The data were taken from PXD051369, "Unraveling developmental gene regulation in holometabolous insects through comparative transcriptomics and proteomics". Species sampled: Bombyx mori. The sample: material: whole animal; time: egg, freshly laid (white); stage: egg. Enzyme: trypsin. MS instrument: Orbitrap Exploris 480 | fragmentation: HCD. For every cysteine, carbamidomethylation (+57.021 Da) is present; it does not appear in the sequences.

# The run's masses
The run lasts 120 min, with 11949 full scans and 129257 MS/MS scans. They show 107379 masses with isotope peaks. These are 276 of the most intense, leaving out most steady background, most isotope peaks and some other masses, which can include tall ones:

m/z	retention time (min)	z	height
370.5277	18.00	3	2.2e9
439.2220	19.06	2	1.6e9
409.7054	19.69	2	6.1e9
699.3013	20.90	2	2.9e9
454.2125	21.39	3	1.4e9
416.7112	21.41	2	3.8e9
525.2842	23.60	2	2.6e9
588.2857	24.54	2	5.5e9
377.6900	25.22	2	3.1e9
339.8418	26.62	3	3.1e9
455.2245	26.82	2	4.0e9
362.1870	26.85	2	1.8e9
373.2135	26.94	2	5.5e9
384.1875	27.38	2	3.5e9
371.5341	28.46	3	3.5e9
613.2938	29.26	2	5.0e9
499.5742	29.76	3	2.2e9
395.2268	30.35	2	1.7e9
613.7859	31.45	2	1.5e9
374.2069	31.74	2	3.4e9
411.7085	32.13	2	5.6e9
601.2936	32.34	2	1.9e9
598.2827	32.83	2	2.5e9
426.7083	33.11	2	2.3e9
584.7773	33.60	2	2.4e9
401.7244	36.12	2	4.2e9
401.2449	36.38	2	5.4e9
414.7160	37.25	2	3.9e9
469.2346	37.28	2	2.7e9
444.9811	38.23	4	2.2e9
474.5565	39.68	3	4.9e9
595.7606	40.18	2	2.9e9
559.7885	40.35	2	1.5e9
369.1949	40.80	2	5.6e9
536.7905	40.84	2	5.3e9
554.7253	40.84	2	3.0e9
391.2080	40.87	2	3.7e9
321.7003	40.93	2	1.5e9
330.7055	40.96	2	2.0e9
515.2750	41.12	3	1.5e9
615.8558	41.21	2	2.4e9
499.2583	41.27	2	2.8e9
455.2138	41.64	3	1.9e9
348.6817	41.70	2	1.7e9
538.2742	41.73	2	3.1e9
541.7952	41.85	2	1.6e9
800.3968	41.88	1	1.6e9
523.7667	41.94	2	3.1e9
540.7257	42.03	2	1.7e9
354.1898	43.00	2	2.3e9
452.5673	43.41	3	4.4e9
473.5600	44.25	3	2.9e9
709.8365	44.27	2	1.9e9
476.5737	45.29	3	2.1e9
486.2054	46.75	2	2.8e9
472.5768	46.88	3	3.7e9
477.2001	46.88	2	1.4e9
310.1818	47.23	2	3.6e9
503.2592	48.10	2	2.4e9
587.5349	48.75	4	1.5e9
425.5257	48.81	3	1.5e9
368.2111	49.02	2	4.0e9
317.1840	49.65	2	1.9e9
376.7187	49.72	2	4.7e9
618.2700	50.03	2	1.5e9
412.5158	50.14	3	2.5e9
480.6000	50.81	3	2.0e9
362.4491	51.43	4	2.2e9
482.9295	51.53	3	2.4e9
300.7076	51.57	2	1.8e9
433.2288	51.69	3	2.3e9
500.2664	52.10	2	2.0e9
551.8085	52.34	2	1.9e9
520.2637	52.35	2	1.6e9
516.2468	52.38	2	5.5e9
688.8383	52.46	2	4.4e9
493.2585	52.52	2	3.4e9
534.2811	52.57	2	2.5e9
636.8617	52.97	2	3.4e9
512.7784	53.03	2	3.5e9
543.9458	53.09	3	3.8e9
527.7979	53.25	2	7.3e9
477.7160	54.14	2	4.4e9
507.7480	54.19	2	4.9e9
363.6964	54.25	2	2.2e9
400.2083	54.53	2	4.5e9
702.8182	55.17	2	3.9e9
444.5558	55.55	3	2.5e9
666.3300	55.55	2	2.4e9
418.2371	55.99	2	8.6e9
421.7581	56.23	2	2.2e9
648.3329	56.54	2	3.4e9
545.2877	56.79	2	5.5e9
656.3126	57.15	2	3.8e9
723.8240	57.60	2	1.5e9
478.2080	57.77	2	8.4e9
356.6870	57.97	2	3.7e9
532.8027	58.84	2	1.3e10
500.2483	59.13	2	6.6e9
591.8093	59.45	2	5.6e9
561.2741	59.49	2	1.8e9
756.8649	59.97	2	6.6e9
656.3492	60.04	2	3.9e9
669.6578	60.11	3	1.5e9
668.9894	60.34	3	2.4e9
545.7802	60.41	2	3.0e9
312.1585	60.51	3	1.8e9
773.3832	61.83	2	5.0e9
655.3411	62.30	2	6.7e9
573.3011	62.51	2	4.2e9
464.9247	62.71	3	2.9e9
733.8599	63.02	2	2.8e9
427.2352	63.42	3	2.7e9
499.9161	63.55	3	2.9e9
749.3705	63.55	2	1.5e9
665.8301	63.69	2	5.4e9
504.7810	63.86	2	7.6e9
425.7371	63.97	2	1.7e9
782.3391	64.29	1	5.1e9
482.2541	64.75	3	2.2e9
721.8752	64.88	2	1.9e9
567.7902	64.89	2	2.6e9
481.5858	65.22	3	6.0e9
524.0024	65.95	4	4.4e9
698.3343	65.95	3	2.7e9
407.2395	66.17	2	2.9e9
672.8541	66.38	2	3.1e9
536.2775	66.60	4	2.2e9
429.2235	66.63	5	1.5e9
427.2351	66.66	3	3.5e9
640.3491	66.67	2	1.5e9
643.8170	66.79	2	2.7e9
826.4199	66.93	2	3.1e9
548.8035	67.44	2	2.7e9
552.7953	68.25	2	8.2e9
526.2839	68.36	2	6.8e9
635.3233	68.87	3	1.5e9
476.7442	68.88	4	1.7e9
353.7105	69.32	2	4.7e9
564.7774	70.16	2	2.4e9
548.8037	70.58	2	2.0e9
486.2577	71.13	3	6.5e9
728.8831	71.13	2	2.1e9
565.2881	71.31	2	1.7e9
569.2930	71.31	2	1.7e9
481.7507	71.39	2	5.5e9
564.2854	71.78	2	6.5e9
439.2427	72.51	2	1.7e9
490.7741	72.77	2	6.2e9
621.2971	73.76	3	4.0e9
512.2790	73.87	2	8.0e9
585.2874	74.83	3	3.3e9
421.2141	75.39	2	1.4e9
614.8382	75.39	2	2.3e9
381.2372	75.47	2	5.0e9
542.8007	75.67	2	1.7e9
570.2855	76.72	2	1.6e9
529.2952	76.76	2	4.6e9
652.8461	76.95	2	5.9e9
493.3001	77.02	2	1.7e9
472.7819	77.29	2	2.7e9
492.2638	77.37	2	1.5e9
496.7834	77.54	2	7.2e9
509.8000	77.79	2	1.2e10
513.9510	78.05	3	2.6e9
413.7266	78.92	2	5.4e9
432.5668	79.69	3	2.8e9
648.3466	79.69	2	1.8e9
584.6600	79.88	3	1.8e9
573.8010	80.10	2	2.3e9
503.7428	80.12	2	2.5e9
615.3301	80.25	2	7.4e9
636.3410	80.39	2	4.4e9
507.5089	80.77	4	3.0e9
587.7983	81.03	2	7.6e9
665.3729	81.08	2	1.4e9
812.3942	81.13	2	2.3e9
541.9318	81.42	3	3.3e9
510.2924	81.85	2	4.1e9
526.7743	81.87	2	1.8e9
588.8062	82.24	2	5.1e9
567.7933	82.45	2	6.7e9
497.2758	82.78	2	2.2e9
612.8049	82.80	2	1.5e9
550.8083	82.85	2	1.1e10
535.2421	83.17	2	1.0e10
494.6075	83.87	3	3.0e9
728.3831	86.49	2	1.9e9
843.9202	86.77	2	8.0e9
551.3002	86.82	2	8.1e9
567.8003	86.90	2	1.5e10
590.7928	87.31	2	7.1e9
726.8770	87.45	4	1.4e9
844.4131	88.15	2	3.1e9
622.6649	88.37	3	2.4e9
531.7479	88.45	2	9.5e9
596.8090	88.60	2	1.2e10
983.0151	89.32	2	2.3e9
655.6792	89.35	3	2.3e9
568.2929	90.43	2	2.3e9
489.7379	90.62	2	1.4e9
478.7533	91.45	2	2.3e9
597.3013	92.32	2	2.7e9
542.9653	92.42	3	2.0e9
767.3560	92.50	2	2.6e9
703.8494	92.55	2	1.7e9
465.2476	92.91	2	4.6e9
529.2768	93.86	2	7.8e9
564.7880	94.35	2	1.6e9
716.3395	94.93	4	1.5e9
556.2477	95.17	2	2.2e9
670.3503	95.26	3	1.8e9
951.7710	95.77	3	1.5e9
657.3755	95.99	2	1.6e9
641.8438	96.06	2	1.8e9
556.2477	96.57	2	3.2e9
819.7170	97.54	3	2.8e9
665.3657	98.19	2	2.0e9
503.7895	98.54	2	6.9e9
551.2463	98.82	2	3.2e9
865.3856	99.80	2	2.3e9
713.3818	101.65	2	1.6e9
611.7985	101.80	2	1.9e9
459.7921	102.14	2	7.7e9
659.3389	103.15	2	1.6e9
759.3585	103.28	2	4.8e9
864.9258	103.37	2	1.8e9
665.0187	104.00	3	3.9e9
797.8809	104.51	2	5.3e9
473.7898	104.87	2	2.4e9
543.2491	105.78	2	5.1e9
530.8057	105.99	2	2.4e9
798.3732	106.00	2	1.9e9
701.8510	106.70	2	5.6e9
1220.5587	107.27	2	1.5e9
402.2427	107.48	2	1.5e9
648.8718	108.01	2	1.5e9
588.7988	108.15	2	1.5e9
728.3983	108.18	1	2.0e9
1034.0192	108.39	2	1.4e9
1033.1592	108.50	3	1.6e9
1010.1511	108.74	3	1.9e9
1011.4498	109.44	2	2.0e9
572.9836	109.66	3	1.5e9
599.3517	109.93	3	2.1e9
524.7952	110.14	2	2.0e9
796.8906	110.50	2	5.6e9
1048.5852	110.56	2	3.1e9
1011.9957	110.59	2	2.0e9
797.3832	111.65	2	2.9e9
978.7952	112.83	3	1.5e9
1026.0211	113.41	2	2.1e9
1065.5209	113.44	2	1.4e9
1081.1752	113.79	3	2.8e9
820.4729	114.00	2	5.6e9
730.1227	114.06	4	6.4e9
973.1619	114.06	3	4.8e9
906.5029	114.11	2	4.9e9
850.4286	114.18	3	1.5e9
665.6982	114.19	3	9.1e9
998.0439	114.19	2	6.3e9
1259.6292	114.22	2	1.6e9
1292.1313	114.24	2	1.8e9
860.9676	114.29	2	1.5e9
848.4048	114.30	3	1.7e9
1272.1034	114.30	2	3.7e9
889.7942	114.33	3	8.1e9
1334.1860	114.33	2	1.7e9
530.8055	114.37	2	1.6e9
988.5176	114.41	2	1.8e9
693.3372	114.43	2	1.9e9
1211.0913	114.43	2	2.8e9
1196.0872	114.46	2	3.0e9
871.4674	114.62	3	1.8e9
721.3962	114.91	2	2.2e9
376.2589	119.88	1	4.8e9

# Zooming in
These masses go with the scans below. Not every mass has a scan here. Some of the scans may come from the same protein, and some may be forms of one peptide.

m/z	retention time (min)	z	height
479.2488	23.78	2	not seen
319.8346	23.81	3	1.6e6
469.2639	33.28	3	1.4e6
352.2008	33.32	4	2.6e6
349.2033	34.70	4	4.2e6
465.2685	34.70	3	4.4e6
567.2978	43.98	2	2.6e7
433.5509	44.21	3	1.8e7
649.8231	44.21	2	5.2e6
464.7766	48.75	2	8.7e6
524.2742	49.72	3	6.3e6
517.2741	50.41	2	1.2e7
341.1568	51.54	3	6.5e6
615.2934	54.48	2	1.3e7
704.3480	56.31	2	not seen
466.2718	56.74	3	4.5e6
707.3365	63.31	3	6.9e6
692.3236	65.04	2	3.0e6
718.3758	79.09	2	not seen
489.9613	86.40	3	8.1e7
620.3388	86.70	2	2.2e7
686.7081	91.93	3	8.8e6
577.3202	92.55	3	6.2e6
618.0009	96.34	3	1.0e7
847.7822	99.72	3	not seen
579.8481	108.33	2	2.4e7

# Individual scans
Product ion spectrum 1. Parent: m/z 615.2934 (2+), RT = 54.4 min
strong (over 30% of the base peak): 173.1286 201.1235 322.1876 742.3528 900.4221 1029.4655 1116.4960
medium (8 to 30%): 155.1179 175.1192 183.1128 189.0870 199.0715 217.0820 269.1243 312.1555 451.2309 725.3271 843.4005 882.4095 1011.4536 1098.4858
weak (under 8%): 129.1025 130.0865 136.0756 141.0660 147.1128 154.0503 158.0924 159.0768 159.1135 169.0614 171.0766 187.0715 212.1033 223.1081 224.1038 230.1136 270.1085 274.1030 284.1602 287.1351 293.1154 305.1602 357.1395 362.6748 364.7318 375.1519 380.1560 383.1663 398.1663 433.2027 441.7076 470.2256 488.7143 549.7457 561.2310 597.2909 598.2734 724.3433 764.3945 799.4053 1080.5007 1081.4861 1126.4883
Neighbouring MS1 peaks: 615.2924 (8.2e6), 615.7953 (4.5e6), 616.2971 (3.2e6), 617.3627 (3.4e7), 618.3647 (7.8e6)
First choice: LSEGTQYEFR
Reliability: 0.99
Fragment assignments:
- imm(Y), 136.0756
- internal GT-H2O, 141.0660
- y1-NH3, 158.0924
- internal GT, 159.0768
- internal EG-H2O, 169.0614
- a2, 173.1286
- y1, 175.1192
- b2-H2O, 183.1128
- internal EG, 187.0715
- internal SE-CO, 189.0870
- internal SE-H2O, 199.0715
- b2, 201.1235
- internal TQ-H2O, 212.1033
- internal SE, 217.0820
- internal TQ, 230.1136
- internal GTQ-H2O, 269.1243
- internal SEG, 274.1030
- internal GTQ, 287.1351
- internal YE, 293.1154
- y2-NH3, 305.1602
- b3-H2O, 312.1555
- y2, 322.1876
- y5-H2O^2, 362.6748
- internal SEGT, 375.1519
- y7-H2O^2, 441.7076
- y3, 451.2309
- b5-H2O, 470.2256
- y9-H2O^2, 549.7457
- y5-H2O, 724.3433
- y5-NH3, 725.3271
- y5, 742.3528
- y6, 843.4005
- y7-H2O, 882.4095
- y7, 900.4221
- y8-H2O, 1011.4536
- y8, 1029.4655
- y9-H2O, 1098.4858
- y9, 1116.4960

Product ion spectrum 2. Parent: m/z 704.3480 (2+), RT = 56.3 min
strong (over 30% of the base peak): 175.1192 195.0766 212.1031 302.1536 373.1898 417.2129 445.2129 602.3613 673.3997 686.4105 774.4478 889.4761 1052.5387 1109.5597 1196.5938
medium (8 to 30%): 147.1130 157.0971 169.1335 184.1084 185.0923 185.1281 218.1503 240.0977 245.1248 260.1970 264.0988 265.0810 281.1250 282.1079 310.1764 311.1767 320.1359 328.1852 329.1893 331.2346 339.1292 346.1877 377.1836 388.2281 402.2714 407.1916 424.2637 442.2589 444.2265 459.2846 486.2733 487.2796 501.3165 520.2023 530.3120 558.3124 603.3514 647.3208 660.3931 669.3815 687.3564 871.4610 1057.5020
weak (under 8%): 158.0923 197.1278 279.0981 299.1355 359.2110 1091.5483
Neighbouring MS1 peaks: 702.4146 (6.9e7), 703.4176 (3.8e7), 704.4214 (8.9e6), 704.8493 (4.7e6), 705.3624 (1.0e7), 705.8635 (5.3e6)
First choice: NPSGYDTATINVR
Reliability: 0.99
Fragment assignments:
- internal PS-CO, 157.0971
- y1-NH3, 158.0923
- y1, 175.1192
- a2, 184.1084
- internal PS, 185.0923
- b2-NH3, 195.0766
- b2, 212.1031
- internal YD, 279.0981
- b3-H2O, 281.1250
- b3-NH3, 282.1079
- b3, 299.1355
- b4-NH3, 339.1292
- y3, 388.2281
- y4, 501.3165
- internal PSGYD, 520.2023
- y5, 602.3613
- y12^2, 647.3208
- y6, 673.3997
- y7, 774.4478
- y8-H2O, 871.4610
- y8, 889.4761
- y9, 1052.5387
- y10-H2O, 1091.5483
- y10, 1109.5597
- y11, 1196.5938

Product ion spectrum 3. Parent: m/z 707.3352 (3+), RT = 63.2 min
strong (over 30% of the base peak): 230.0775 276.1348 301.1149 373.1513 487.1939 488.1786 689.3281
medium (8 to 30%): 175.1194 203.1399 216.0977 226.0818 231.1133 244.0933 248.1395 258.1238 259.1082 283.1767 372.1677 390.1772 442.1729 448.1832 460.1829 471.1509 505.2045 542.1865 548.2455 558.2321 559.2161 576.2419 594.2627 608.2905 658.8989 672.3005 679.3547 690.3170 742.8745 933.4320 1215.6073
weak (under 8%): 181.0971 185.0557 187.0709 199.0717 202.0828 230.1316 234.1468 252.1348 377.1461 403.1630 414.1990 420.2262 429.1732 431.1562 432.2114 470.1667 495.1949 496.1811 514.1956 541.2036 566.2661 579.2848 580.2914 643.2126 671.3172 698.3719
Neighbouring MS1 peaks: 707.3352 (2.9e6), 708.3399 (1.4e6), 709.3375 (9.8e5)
First choice: NEFDEPTAPGKPEATDWSK with an M+1 precursor
Reliability: 0.65
Fragment assignments:
- a2, 216.0977
- b2-H2O, 226.0818
- y2, 234.1468
- b2, 244.0933
- internal PGK, 283.1767
- b3-H2O, 373.1513
- internal TDW, 403.1630
- y3, 420.2262
- b4-H2O, 488.1786
- y6-H2O, 689.3281
- y6-NH3, 690.3170
- y14^2, 742.8745
- y8, 933.4320
- y11, 1215.6073

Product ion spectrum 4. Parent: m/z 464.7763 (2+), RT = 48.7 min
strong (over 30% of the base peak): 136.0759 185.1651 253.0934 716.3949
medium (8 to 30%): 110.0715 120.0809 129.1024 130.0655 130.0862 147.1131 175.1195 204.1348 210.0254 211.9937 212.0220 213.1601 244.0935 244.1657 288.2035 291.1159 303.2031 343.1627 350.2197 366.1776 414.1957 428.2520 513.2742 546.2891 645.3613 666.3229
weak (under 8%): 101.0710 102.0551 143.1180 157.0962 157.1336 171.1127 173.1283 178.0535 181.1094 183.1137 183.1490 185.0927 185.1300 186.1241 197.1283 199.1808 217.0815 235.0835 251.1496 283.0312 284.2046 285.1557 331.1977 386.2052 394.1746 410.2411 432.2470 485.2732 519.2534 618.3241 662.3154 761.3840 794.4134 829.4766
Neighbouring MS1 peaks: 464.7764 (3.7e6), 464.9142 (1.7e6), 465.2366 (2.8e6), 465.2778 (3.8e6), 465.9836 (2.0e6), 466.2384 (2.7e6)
First choice: VIAVNEVGK
Reliability: 0.99
Fragment assignments:
- imm(E), 102.0551
- y1-H2O, 129.1024
- y1-NH3, 130.0862
- y1, 147.1131
- a2, 185.1651
- y2-H2O, 186.1241
- y2, 204.1348
- b2, 213.1601
- internal AVN, 285.1557
- y3, 303.2031
- internal VNE, 343.1627
- internal AVNE, 414.1957
- y4, 432.2470
- y5, 546.2891
- y6, 645.3613
- y7, 716.3949
- y8, 829.4766

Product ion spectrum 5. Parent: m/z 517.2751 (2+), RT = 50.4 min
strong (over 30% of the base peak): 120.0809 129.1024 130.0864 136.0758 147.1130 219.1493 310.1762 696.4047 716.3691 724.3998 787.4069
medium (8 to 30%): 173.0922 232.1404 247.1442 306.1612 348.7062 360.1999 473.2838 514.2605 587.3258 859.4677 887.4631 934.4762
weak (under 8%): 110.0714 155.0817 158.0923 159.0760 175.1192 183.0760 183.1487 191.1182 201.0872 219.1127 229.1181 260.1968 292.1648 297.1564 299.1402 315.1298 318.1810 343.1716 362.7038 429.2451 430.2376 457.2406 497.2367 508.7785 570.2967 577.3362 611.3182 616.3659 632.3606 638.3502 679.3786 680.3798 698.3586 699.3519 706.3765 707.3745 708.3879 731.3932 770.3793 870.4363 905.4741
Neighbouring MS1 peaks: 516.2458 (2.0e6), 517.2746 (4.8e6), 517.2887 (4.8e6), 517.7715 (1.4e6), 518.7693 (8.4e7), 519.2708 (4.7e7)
First choice: VFAENLQGR
Reliability: 0.99
Fragment assignments:
- imm(F), 120.0809
- y1-NH3, 158.0923
- internal AE-CO, 173.0922
- y1, 175.1192
- internal AE-H2O, 183.0760
- internal FA-CO, 191.1182
- internal AE, 201.0872
- internal FA, 219.1127
- a2, 219.1493
- y2, 232.1404
- b2, 247.1442
- internal AEN, 315.1298
- b3, 318.1810
- y3-NH3, 343.1716
- y3, 360.1999
- y4, 473.2838
- y5-NH3, 570.2967
- y5, 587.3258
- y6-H2O, 698.3586
- y6, 716.3691
- y7-NH3, 770.3793
- y7, 787.4069
- y8, 934.4762

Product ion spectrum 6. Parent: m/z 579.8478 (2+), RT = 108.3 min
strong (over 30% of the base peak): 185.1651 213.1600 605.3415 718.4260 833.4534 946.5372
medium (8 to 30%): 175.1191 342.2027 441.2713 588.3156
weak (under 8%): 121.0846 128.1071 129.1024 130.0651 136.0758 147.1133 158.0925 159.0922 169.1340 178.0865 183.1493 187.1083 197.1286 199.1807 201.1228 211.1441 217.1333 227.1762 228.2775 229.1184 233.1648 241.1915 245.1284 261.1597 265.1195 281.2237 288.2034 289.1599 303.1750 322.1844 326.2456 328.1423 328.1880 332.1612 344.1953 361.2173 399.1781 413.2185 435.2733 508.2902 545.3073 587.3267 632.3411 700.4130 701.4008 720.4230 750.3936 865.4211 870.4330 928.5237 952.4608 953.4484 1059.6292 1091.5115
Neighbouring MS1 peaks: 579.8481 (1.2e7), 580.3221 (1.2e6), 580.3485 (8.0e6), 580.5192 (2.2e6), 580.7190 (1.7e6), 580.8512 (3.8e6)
First choice: VILDIPFSVR
Reliability: 0.99
Fragment assignments:
- y1-NH3, 158.0925
- y1, 175.1191
- internal IP-CO, 183.1493
- a2, 185.1651
- internal SV, 187.1083
- internal IL-CO, 199.1807
- internal LD-CO, 201.1228
- internal IP, 211.1441
- b2, 213.1600
- internal PF-CO, 217.1333
- internal IL, 227.1762
- internal LD, 229.1184
- internal PF, 245.1284
- y5^2, 303.1750
- b3, 326.2456
- internal PFS, 332.1612
- internal ILD, 342.2027
- y3-NH3, 344.1953
- y3, 361.2173
- b4, 441.2713
- y4, 508.2902
- y5-H2O, 587.3267
- y5-NH3, 588.3156
- y5, 605.3415
- y6-H2O, 700.4130
- y6-NH3, 701.4008
- y6, 718.4260
- y7, 833.4534
- y8-H2O, 928.5237
- y8, 946.5372
- y9, 1059.6292

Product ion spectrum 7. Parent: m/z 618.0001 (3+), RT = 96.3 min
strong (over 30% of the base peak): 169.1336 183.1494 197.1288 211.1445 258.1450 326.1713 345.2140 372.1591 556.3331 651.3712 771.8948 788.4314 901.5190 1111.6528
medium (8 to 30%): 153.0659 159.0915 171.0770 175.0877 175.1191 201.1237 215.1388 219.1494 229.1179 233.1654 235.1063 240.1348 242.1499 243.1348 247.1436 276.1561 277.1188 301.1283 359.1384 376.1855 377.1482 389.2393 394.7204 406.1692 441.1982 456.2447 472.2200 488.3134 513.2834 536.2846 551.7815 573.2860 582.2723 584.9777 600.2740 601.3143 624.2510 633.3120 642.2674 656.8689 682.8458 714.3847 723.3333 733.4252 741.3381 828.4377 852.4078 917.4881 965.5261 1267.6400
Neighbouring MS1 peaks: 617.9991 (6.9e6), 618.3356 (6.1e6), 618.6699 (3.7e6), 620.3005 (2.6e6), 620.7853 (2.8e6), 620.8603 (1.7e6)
First choice: VPLDDGGSPILHYVIEK
Reliability: 0.99
Fragment assignments:
- a2, 169.1336
- b2, 197.1288
- y2-H2O, 258.1450
- y2, 276.1561
- internal PLD, 326.1713
- y3, 389.2393
- y6^2, 394.7204
- internal PLDD, 441.1982
- y4, 488.3134
- internal LHYV, 513.2834
- y9^2, 556.3331
- y16^3, 584.9777
- b12^2, 601.3143
- y5, 651.3712
- y12^2, 656.8689
- b13^2, 682.8458
- y13^2, 714.3847
- b8-H2O, 723.3333
- b8, 741.3381
- y14^2, 771.8948
- y6, 788.4314
- y15^2, 828.4377
- y7, 901.5190
- y9, 1111.6528

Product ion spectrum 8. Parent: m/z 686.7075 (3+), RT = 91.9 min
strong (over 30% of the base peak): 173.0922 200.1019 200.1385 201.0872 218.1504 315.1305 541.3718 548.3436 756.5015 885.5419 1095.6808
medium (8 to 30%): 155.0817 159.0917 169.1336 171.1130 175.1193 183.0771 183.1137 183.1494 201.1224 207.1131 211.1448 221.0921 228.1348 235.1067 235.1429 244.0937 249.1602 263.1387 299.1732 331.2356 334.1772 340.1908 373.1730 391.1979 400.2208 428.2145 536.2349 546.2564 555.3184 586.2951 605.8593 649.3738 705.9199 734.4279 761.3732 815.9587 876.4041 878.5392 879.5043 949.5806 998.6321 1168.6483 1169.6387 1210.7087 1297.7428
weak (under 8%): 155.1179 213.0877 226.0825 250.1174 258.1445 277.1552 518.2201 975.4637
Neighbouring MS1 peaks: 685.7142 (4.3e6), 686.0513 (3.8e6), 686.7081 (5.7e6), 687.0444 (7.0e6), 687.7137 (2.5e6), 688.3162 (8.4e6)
First choice: AENLYGLSDPLESKPIIAK
Reliability: 0.99
Fragment assignments:
- internal GL, 171.1130
- a2, 173.0922
- b2-H2O, 183.0771
- internal PL-CO, 183.1494
- y2-H2O, 200.1385
- b2, 201.0872
- y2-NH3, 201.1224
- internal PL, 211.1448
- internal DP, 213.0877
- y2, 218.1504
- internal YG, 221.0921
- internal EN-H2O, 226.0825
- internal NL, 228.1348
- internal EN, 244.0937
- internal LY-CO, 249.1602
- internal GLS, 258.1445
- internal LY, 277.1552
- b3, 315.1305
- y3, 331.2356
- internal LYG, 334.1772
- internal PLE, 340.1908
- internal GLSD, 373.1730
- internal NLY, 391.1979
- a4, 400.2208
- b4, 428.2145
- y5, 541.3718
- y10^2, 548.3436
- internal PLESK, 555.3184
- y11^2, 605.8593
- y12^2, 649.3738
- y13^2, 705.9199
- y14^2, 734.4279
- y7, 756.5015
- y15^2, 815.9587
- y8, 885.5419
- y9, 998.6321
- y10, 1095.6808
- y11, 1210.7087
- y12, 1297.7428

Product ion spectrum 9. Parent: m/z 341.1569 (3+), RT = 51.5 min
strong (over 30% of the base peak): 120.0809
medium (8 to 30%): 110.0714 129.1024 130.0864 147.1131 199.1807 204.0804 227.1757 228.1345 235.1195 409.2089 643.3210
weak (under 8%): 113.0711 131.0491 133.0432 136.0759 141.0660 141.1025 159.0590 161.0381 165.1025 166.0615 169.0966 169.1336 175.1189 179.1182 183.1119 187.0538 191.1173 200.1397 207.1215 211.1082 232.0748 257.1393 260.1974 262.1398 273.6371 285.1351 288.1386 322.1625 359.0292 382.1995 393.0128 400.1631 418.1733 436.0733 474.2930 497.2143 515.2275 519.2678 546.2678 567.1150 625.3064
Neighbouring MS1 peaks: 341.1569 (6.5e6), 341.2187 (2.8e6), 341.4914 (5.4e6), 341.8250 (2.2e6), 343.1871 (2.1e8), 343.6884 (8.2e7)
First choice: FCAPHFDK
Reliability: 0.99
Fragment assignments:
- imm(H), 110.0714
- imm(F), 120.0809
- y1-H2O, 129.1024
- y1-NH3, 130.0864
- imm(C(cam)), 133.0432
- internal AP-CO, 141.1025
- y1, 147.1131
- internal AP, 169.0966
- internal CA-CO, 204.0804
- internal CA, 232.0748
- internal PH, 235.1195
- internal HF-CO, 257.1393
- y2, 262.1398
- y4^2, 273.6371
- internal HF, 285.1351
- y5^2, 322.1625
- internal HFD, 400.1631
- y3, 409.2089
- internal PHFD, 497.2143
- y4, 546.2678
- y5-H2O, 625.3064
- y5, 643.3210

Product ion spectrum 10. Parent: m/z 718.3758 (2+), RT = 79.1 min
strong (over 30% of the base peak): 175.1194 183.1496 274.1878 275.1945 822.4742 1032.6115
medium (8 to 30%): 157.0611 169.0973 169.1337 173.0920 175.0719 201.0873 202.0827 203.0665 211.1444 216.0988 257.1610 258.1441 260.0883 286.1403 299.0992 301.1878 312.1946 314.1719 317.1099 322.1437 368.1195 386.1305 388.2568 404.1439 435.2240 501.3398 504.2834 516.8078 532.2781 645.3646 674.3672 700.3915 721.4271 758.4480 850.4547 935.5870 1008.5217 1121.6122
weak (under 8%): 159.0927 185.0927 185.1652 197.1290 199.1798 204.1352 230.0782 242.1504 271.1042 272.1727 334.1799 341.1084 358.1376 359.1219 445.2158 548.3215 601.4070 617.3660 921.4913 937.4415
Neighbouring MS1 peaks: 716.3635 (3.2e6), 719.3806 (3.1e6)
First choice: SDGGSPITGYIIQK
Reliability: 0.99
Fragment assignments:
- a2, 175.0719
- internal GGS, 202.0827
- b2, 203.0665
- internal DGG, 230.0782
- y2-H2O, 257.1610
- y2-NH3, 258.1441
- b3, 260.0883
- b4-H2O, 299.0992
- internal PIT, 312.1946
- b4, 317.1099
- internal GYI, 334.1799
- b5-H2O, 386.1305
- y3, 388.2568
- b5, 404.1439
- internal ITGY, 435.2240
- y4, 501.3398
- y9^2, 516.8078
- internal PITGY, 532.2781
- internal PITGYI, 645.3646
- y6, 721.4271
- y7, 822.4742
- y9, 1032.6115

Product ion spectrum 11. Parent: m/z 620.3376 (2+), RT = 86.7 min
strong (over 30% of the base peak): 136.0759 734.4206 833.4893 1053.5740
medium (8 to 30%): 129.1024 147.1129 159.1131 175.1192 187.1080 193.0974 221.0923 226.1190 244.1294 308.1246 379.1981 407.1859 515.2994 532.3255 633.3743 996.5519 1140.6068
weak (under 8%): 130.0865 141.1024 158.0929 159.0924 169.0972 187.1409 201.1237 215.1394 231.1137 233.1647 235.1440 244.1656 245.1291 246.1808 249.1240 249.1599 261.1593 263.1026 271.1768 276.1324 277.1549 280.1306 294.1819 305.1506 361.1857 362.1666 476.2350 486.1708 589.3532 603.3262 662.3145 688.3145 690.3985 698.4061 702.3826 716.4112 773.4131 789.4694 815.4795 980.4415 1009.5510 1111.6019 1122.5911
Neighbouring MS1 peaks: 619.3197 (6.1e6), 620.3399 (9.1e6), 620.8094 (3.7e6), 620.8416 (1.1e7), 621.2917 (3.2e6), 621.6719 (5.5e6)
First choice: VSGYVTTPFLR
Reliability: 0.99
Fragment assignments:
- imm(Y), 136.0759
- y1-NH3, 158.0929
- a2, 159.1131
- b2-H2O, 169.0972
- y1, 175.1192
- b2, 187.1080
- internal GY-CO, 193.0974
- internal VT, 201.1237
- internal GY, 221.0923
- b3-H2O, 226.1190
- internal FL-CO, 233.1647
- b3, 244.1294
- internal PF, 245.1291
- internal FL, 261.1593
- y2-NH3, 271.1768
- internal SGY, 308.1246
- y4-NH3, 515.2994
- y4, 532.3255
- y5, 633.3743
- y6-H2O, 716.4112
- y6, 734.4206
- y7-H2O, 815.4795
- y7, 833.4893
- y8, 996.5519
- y9, 1053.5740
- y10-H2O, 1122.5911
- y10, 1140.6068

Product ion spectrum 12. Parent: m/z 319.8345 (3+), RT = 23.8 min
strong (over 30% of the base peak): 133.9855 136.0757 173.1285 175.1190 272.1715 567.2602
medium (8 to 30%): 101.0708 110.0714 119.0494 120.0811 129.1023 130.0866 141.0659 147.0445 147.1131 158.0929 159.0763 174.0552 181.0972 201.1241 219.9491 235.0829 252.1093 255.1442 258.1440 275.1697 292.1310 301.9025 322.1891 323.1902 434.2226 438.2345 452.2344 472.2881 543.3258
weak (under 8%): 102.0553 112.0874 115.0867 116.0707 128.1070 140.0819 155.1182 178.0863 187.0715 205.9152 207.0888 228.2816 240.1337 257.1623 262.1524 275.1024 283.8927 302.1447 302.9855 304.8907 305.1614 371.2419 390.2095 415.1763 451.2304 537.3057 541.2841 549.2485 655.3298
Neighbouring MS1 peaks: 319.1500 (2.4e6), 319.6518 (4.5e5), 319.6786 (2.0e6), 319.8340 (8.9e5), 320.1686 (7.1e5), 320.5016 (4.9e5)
First choice: YNHATVPR
Reliability: 0.99
Fragment assignments:
- imm(H), 110.0714
- imm(R-NH3), 112.0874
- imm(Y), 136.0757
- y1-NH3, 158.0929
- y1, 175.1190
- y2-NH3, 255.1442
- y2, 272.1715
- y3, 371.2419
- b3, 415.1763
- y4, 472.2881
- y5, 543.3258

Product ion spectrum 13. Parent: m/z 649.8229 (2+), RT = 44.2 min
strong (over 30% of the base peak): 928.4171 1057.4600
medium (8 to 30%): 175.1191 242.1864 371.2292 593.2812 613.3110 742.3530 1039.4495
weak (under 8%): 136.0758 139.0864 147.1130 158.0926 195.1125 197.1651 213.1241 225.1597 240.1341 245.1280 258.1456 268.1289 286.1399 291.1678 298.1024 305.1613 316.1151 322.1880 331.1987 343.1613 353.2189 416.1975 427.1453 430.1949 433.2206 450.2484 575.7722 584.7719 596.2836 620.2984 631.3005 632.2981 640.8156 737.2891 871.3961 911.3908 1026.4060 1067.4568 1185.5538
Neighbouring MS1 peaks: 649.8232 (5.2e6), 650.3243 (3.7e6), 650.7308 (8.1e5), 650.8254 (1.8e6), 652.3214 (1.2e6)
First choice: LKEGEEYQFR
Reliability: 0.99
Fragment assignments:
- imm(Y), 136.0758
- y1-NH3, 158.0926
- y1, 175.1191
- b2-NH3, 225.1597
- internal KE-H2O, 240.1341
- b2, 242.1864
- internal KE, 258.1456
- internal EGE-H2O, 298.1024
- y2-NH3, 305.1613
- internal EGE, 316.1151
- y2, 322.1880
- b3-H2O, 353.2189
- b3, 371.2292
- b7-H2O^2, 416.1975
- y3-NH3, 433.2206
- y3, 450.2484
- y9-NH3^2, 584.7719
- y9^2, 593.2812
- y4-NH3, 596.2836
- y4, 613.3110
- precursor-H2O^2, 640.8156
- y5, 742.3530
- y6, 871.3961
- y7-NH3, 911.3908
- y7, 928.4171
- y8-H2O, 1039.4495
- y8, 1057.4600
- y9, 1185.5538

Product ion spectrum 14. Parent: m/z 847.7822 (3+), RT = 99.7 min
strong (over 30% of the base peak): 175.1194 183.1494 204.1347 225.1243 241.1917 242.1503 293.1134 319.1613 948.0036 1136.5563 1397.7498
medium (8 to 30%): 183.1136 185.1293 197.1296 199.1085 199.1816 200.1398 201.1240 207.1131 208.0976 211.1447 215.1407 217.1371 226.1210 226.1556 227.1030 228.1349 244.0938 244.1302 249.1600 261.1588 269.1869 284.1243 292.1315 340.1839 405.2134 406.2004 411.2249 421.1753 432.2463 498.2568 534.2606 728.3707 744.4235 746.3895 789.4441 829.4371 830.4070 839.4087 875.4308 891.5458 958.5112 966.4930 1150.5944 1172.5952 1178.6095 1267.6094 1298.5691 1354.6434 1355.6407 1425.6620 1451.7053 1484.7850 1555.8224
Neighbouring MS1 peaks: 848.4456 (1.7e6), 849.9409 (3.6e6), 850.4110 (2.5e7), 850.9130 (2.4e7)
First choice: IQYEIPIEASPKPTVEWQIN(+0.98)GK
Reliability: 0.99
Fragment assignments:
- y2, 204.1347
- b2-NH3, 225.1243
- b2, 242.1503
- y3, 319.1613
- b3, 405.2134
- internal YEI, 406.2004
- internal PIEA, 411.2249
- internal QYE, 421.1753
- y4, 432.2463
- internal PIEAS, 498.2568
- b4, 534.2606
- y6, 746.3895
- y7, 875.4308
- y17^2, 948.0036
- y20^2, 1150.5944
- y10, 1172.5952
- y12, 1397.7498
- y13, 1484.7850
- y14, 1555.8224

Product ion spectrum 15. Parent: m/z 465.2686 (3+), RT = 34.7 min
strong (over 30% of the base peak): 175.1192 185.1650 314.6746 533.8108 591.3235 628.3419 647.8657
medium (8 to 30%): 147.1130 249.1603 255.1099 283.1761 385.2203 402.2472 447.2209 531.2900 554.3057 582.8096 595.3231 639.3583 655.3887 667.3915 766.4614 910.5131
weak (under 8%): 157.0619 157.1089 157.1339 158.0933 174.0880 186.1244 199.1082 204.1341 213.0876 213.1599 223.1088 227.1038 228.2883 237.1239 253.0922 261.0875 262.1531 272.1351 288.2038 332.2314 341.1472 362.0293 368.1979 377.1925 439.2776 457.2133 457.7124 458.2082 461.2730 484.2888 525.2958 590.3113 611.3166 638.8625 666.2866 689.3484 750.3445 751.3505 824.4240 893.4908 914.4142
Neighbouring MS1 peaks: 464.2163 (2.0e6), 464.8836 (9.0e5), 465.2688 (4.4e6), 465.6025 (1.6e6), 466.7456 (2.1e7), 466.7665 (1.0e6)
First choice: VLDRPGKPENLR
Reliability: 0.99
Fragment assignments:
- y1-H2O, 157.1089
- y1-NH3, 158.0933
- y1, 175.1192
- a2, 185.1650
- internal GK, 186.1244
- internal PE-CO, 199.1082
- b2, 213.1599
- internal PE, 227.1038
- internal DR, 272.1351
- internal PGK, 283.1761
- y2, 288.2038
- y5^2, 314.6746
- internal PEN, 341.1472
- y3-NH3, 385.2203
- y3, 402.2472
- internal RPGK, 439.2776
- b4, 484.2888
- y9-NH3^2, 525.2958
- y4, 531.2900
- y9^2, 533.8108
- y10-NH3^2, 582.8096
- y10^2, 591.3235
- y5-NH3, 611.3166
- y5, 628.3419
- y11-H2O^2, 638.8625
- y11-NH3^2, 639.3583
- y11^2, 647.8657
- b7, 766.4614
- y8-NH3, 893.4908
- y8, 910.5131

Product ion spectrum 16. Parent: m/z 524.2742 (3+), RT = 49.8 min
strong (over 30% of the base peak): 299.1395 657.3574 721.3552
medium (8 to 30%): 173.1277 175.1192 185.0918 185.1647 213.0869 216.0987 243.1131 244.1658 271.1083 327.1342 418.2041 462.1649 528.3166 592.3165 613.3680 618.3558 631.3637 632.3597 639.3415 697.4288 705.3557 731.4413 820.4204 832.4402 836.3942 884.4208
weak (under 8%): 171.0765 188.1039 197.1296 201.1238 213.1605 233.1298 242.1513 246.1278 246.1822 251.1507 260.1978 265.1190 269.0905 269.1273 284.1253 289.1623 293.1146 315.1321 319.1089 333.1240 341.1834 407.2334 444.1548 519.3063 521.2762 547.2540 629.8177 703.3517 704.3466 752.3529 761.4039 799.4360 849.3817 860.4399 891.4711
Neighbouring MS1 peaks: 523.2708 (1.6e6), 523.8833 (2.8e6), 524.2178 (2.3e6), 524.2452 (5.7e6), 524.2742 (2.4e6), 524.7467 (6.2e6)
First choice: DPYGTPDKPGTPVVK
Reliability: 0.90
Fragment assignments:
- y3^2, 173.1277
- a2, 185.0918
- b2, 213.0869
- y2, 246.1822
- y10^2, 519.3063
- y7, 697.4288
- b14-NH3^2, 704.3466
Apparently also in the isolation window: YYEANM(+15.99)IK/2 at m/z 524.24, with y2 260.1978, b2 327.1342, y3 407.2334, y4 521.2762, y5 592.3165, y6 721.3552, y7 884.4208

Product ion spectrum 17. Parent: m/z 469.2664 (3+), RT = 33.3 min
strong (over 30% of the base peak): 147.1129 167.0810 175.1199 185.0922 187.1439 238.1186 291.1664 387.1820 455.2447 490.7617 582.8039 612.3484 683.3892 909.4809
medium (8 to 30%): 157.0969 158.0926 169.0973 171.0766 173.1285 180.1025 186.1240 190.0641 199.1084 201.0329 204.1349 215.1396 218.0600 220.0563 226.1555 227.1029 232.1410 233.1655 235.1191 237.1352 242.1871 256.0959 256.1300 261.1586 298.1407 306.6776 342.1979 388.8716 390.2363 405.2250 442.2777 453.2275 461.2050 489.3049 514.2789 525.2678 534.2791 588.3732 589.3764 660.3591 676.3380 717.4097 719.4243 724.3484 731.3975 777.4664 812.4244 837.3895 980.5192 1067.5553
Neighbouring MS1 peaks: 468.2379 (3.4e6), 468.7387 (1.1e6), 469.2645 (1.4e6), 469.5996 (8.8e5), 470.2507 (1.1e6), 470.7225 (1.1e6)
First choice: LKPSAPEAPKPDR
Reliability: 0.99
Fragment assignments:
- y1-NH3, 158.0926
- y1, 175.1199
- internal PSA-H2O, 238.1186
- b2, 242.1871
- internal PSA, 256.1300
- internal APE, 298.1407
- y5^2, 306.6776
- y6^2, 342.1979
- y11^3, 388.8716
- y8^2, 455.2447
- y9^2, 490.7617
- y10^2, 534.2791
- y11^2, 582.8039
- y5, 612.3484
- y6, 683.3892
- y7, 812.4244
- y8, 909.4809
- y9, 980.5192
- y10, 1067.5553

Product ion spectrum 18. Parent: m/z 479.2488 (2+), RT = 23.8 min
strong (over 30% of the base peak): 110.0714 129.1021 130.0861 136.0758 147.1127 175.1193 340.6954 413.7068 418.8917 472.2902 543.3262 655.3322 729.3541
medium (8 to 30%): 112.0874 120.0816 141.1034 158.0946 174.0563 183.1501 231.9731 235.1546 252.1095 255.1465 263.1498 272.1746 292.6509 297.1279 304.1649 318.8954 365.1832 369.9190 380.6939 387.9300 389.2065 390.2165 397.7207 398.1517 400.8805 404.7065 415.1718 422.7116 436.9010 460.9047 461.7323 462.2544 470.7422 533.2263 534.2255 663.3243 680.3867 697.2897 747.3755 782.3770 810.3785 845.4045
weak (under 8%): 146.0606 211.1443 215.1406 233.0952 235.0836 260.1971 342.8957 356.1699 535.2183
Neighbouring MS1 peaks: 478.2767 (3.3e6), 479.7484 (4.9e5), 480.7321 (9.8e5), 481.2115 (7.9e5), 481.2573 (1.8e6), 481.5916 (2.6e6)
Same neutral mass as scan 12, in a different charge state and at about the same time. The peaks in common include that scan's b3, y1, y2, y4 and y5.
First choice: YNHATVPR
Reliability: 0.98
Fragment assignments:
- imm(H), 110.0714
- imm(R-NH3), 112.0874
- imm(Y), 136.0758
- y1-NH3, 158.0946
- y1, 175.1193
- y2-NH3, 255.1465
- y2, 272.1746
- y6^2, 340.6954
- y7-NH3^2, 389.2065
- y7^2, 397.7207
- b3-NH3, 398.1517
- b3, 415.1718
- precursor-NH3^2, 470.7422
- y4, 472.2902
- y5, 543.3262
- y6, 680.3867

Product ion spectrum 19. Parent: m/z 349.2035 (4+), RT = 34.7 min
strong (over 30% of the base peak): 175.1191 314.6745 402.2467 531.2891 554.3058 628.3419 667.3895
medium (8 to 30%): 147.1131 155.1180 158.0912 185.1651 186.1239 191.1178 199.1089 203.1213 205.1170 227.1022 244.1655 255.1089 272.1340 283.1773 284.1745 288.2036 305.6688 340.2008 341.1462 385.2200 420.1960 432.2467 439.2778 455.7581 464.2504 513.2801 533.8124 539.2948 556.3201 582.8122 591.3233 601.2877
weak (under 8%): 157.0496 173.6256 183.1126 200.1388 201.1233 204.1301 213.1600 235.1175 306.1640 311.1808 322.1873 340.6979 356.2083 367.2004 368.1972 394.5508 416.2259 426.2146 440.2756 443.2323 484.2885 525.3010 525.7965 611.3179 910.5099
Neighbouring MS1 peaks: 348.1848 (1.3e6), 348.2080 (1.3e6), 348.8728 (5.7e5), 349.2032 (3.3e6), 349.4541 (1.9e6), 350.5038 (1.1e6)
Same neutral mass as scan 15, in a different charge state and at about the same time. The peaks in common include scan 15's y2, y3, y4, y5, y5^2, y8, y9^2 and y10^2.
First choice: VLDRPGKPENLR
Reliability: 0.99
Fragment assignments:
- y1-NH3, 158.0912
- y1, 175.1191
- a2, 185.1651
- internal GK, 186.1239
- internal PE-CO, 199.1089
- b2, 213.1600
- internal PE, 227.1022
- internal DR, 272.1340
- internal PGK, 283.1773
- y2, 288.2036
- y5-H2O^2, 305.6688
- y5-NH3^2, 306.1640
- internal RPG, 311.1808
- y5^2, 314.6745
- internal PEN, 341.1462
- y9^3, 356.2083
- y3-NH3, 385.2200
- y10^3, 394.5508
- y3, 402.2467
- y11^3, 432.2467
- internal RPGK, 439.2778
- y8^2, 455.7581
- b4, 484.2885
- y4-H2O, 513.2801
- y9-NH3^2, 525.3010
- y4, 531.2891
- y9^2, 533.8124
- y10-NH3^2, 582.8122
- y10^2, 591.3233
- y5-NH3, 611.3179
- y5, 628.3419
- y8, 910.5099

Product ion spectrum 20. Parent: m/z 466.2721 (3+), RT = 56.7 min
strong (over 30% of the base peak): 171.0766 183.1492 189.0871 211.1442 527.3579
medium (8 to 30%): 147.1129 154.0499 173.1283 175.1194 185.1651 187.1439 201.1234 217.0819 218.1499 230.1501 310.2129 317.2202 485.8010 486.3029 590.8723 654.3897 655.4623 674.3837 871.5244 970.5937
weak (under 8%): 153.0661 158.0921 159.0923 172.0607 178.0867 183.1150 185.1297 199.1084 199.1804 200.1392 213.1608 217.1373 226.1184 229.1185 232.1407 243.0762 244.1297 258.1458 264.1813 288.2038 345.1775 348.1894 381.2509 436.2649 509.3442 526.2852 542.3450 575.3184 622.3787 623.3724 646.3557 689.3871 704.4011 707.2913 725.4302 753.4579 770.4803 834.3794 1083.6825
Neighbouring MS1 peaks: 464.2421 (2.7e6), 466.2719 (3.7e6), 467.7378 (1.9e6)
First choice: SEPLVTDKPIVAK
Reliability: 0.99
Fragment assignments:
- y1, 147.1129
- internal PL-CO, 183.1492
- internal LV-CO, 185.1651
- a2, 189.0871
- y2-H2O, 200.1392
- y2-NH3, 201.1234
- internal PL, 211.1442
- internal LV, 213.1608
- b2, 217.0819
- y2, 218.1499
- internal DK, 244.1297
- y5^2, 264.1813
- internal PLV, 310.2129
- y3, 317.2202
- internal TDK, 345.1775
- internal PIVA, 381.2509
- y8^2, 436.2649
- y9^2, 485.8010
- y9^2 M+1, 486.3029
- b5, 526.2852
- y5, 527.3579
- y10^2, 542.3450
- y11^2, 590.8723
- y6, 655.4623
- y7-NH3, 753.4579
- y7, 770.4803
- y8, 871.5244
- y9, 970.5937
- y10, 1083.6825

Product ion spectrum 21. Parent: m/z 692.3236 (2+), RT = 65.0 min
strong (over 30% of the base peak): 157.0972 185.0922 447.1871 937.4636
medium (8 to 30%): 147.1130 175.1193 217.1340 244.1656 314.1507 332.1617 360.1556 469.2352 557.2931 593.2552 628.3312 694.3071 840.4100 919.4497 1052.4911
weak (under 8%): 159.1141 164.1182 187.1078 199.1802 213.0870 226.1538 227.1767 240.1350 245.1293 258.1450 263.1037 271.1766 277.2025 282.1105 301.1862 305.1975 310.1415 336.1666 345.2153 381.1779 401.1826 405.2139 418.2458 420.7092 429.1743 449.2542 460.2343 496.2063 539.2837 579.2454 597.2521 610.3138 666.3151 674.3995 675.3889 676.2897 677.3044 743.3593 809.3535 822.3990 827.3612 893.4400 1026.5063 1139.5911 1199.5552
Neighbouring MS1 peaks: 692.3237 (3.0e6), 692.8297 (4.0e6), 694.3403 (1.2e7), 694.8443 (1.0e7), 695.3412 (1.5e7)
First choice: SPFDPPDAPDTPK
Reliability: 0.99
Fragment assignments:
- y1, 147.1130
- a2, 157.0972
- b2, 185.0922
- internal DP, 213.0870
- internal PF-CO, 217.1340
- y2-H2O, 226.1538
- y2, 244.1656
- internal PF, 245.1293
- internal FD, 263.1037
- internal DPP, 310.1415
- b3-H2O, 314.1507
- b3, 332.1617
- y3, 345.2153
- internal PFD, 360.1556
- internal PPDA, 381.1779
- y8^2, 420.7092
- b4-H2O, 429.1743
- b4, 447.1871
- y9^2, 469.2352
- internal PDAPD, 496.2063
- y5-H2O, 539.2837
- y5, 557.2931
- internal PPDAPD, 593.2552
- internal PDAPDT, 597.2521
- y6, 628.3312
- y7, 743.3593
- b8-H2O, 809.3535
- y8-H2O, 822.3990
- b8, 827.3612
- y8, 840.4100
- y9-H2O, 919.4497
- y9, 937.4636
- y10, 1052.4911
- y11, 1199.5552

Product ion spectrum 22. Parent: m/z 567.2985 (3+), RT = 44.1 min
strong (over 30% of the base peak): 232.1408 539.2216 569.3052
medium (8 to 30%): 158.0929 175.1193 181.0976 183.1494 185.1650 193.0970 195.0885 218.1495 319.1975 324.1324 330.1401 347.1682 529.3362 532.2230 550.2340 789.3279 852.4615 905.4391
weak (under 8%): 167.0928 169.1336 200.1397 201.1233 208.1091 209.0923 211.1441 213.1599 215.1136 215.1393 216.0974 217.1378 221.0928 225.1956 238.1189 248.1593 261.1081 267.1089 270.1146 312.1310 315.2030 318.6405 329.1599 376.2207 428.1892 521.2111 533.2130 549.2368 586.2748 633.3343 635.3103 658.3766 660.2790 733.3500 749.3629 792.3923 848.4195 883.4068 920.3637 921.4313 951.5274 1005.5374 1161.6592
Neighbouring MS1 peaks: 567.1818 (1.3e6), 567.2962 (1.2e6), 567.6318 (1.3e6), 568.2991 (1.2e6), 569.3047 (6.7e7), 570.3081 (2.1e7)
First choice: HGESQPLVGHEPITAK
Reliability: 0.99
Fragment assignments:
- a2, 167.0928
- b2, 195.0885
- y2-H2O, 200.1397
- y2-NH3, 201.1233
- y2, 218.1495
- b5-H2O^2, 261.1081
- b5^2, 270.1146
- b6^2, 318.6405
- y3, 319.1975
- b3, 324.1324
- b5-H2O, 521.2111
- y5, 529.3362
- b5, 539.2216
- b11^2, 586.2748
- internal PLVGHE, 633.3343
- y6, 658.3766
- b14-NH3^2, 733.3500
- b7, 749.3629
- b8, 848.4195
- y8, 852.4615
- b9, 905.4391
- y9, 951.5274
- y11, 1161.6592

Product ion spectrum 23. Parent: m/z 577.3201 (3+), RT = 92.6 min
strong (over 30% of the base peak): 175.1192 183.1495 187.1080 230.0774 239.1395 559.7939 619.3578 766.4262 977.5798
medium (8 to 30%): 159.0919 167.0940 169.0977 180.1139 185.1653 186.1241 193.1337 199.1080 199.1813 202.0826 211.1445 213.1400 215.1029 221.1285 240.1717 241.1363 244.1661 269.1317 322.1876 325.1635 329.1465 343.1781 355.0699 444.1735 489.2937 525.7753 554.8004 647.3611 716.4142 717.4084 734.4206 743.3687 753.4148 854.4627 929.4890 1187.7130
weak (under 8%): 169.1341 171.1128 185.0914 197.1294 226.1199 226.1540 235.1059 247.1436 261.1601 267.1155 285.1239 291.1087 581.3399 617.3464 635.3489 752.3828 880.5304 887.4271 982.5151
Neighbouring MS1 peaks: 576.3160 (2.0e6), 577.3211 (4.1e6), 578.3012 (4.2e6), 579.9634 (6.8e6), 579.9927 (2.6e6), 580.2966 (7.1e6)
First choice: DVNDVPIPSLVHTVPK
Reliability: 0.99
Fragment assignments:
- a2, 187.1080
- b2, 215.1029
- y2-H2O, 226.1540
- y2, 244.1661
- b3, 329.1465
- b4, 444.1735
- y9^2, 489.2937
- y5, 581.3399
- internal PSLVHT, 635.3489
- y8, 880.5304
- y9, 977.5798
- y11, 1187.7130

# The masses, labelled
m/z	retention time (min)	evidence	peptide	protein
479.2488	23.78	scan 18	YNHATVPR	Hemolin (A0A8R2M820)
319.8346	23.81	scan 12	YNHATVPR	Hemolin (A0A8R2M820)
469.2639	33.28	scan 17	LKPSAPEAPKPDR	Hemolin (A0A8R2M820)
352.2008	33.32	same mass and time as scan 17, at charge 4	LKPSAPEAPKPDR	Hemolin (A0A8R2M820)
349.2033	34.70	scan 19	VLDRPGKPENLR	Hemolin (A0A8R2M820)
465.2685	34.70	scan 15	VLDRPGKPENLR	Hemolin (A0A8R2M820)
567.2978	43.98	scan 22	HGESQPLVGHEPITAK	Hemolin (A0A8R2M820)
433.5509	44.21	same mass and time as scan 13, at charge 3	LKEGEEYQFR	Hemolin (A0A8R2M820)
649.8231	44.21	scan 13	LKEGEEYQFR	Hemolin (A0A8R2M820)
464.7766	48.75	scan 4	VIAVNEVGK	Hemolin (A0A8R2M820)
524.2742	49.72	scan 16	DPYGTPDKPGTPVVK	Hemolin (A0A8R2M820)
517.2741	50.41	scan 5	VFAENLQGR	Hemolin (A0A8R2M820)
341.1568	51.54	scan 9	FCAPHFDK	Hemolin (A0A8R2M820)
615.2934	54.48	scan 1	LSEGTQYEFR	Hemolin (A0A8R2M820)
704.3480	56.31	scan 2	NPSGYDTATINVR	Hemolin (A0A8R2M820)
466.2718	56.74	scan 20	SEPLVTDKPIVAK	Hemolin (A0A8R2M820)
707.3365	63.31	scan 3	NEFDEPTAPGKPEATDWSK with an M+1 precursor (uncertain)	Hemolin (A0A8R2M820), if the peptide is right
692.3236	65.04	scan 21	SPFDPPDAPDTPK	Hemolin (A0A8R2M820)
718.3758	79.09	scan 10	SDGGSPITGYIIQK	Hemolin (A0A8R2M820)
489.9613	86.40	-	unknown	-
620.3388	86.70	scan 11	VSGYVTTPFLR	Hemolin (A0A8R2M820)
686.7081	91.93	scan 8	AENLYGLSDPLESKPIIAK	Hemolin (A0A8R2M820)
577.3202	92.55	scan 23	DVNDVPIPSLVHTVPK	Hemolin (A0A8R2M820)
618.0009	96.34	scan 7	VPLDDGGSPILHYVIEK	Hemolin (A0A8R2M820)
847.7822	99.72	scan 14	IQYEIPIEASPKPTVEWQIN(+0.98)GK	Hemolin (A0A8R2M820)
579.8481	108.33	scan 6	VILDIPFSVR	Hemolin (A0A8R2M820)

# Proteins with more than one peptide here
- Scans 1, 2, 4, 5, 6, 7, 8, 9, 10, 11, 12, 13, 14, 15, 16, 17, 18, 19, 20, 21, 22 and 23: 20 peptides of Hemolin (A0A8R2M820). These scans cover residues 6404-6434, 6522-6529, 6543-6564, 6581-6590, 6642-6658, 6744-6757, 6972-7011, 7290-7321, 7412-7424, 7462-7496, 7594-7618 and 7660-7670 of its 9878 residues. Scan 3 may belong here too.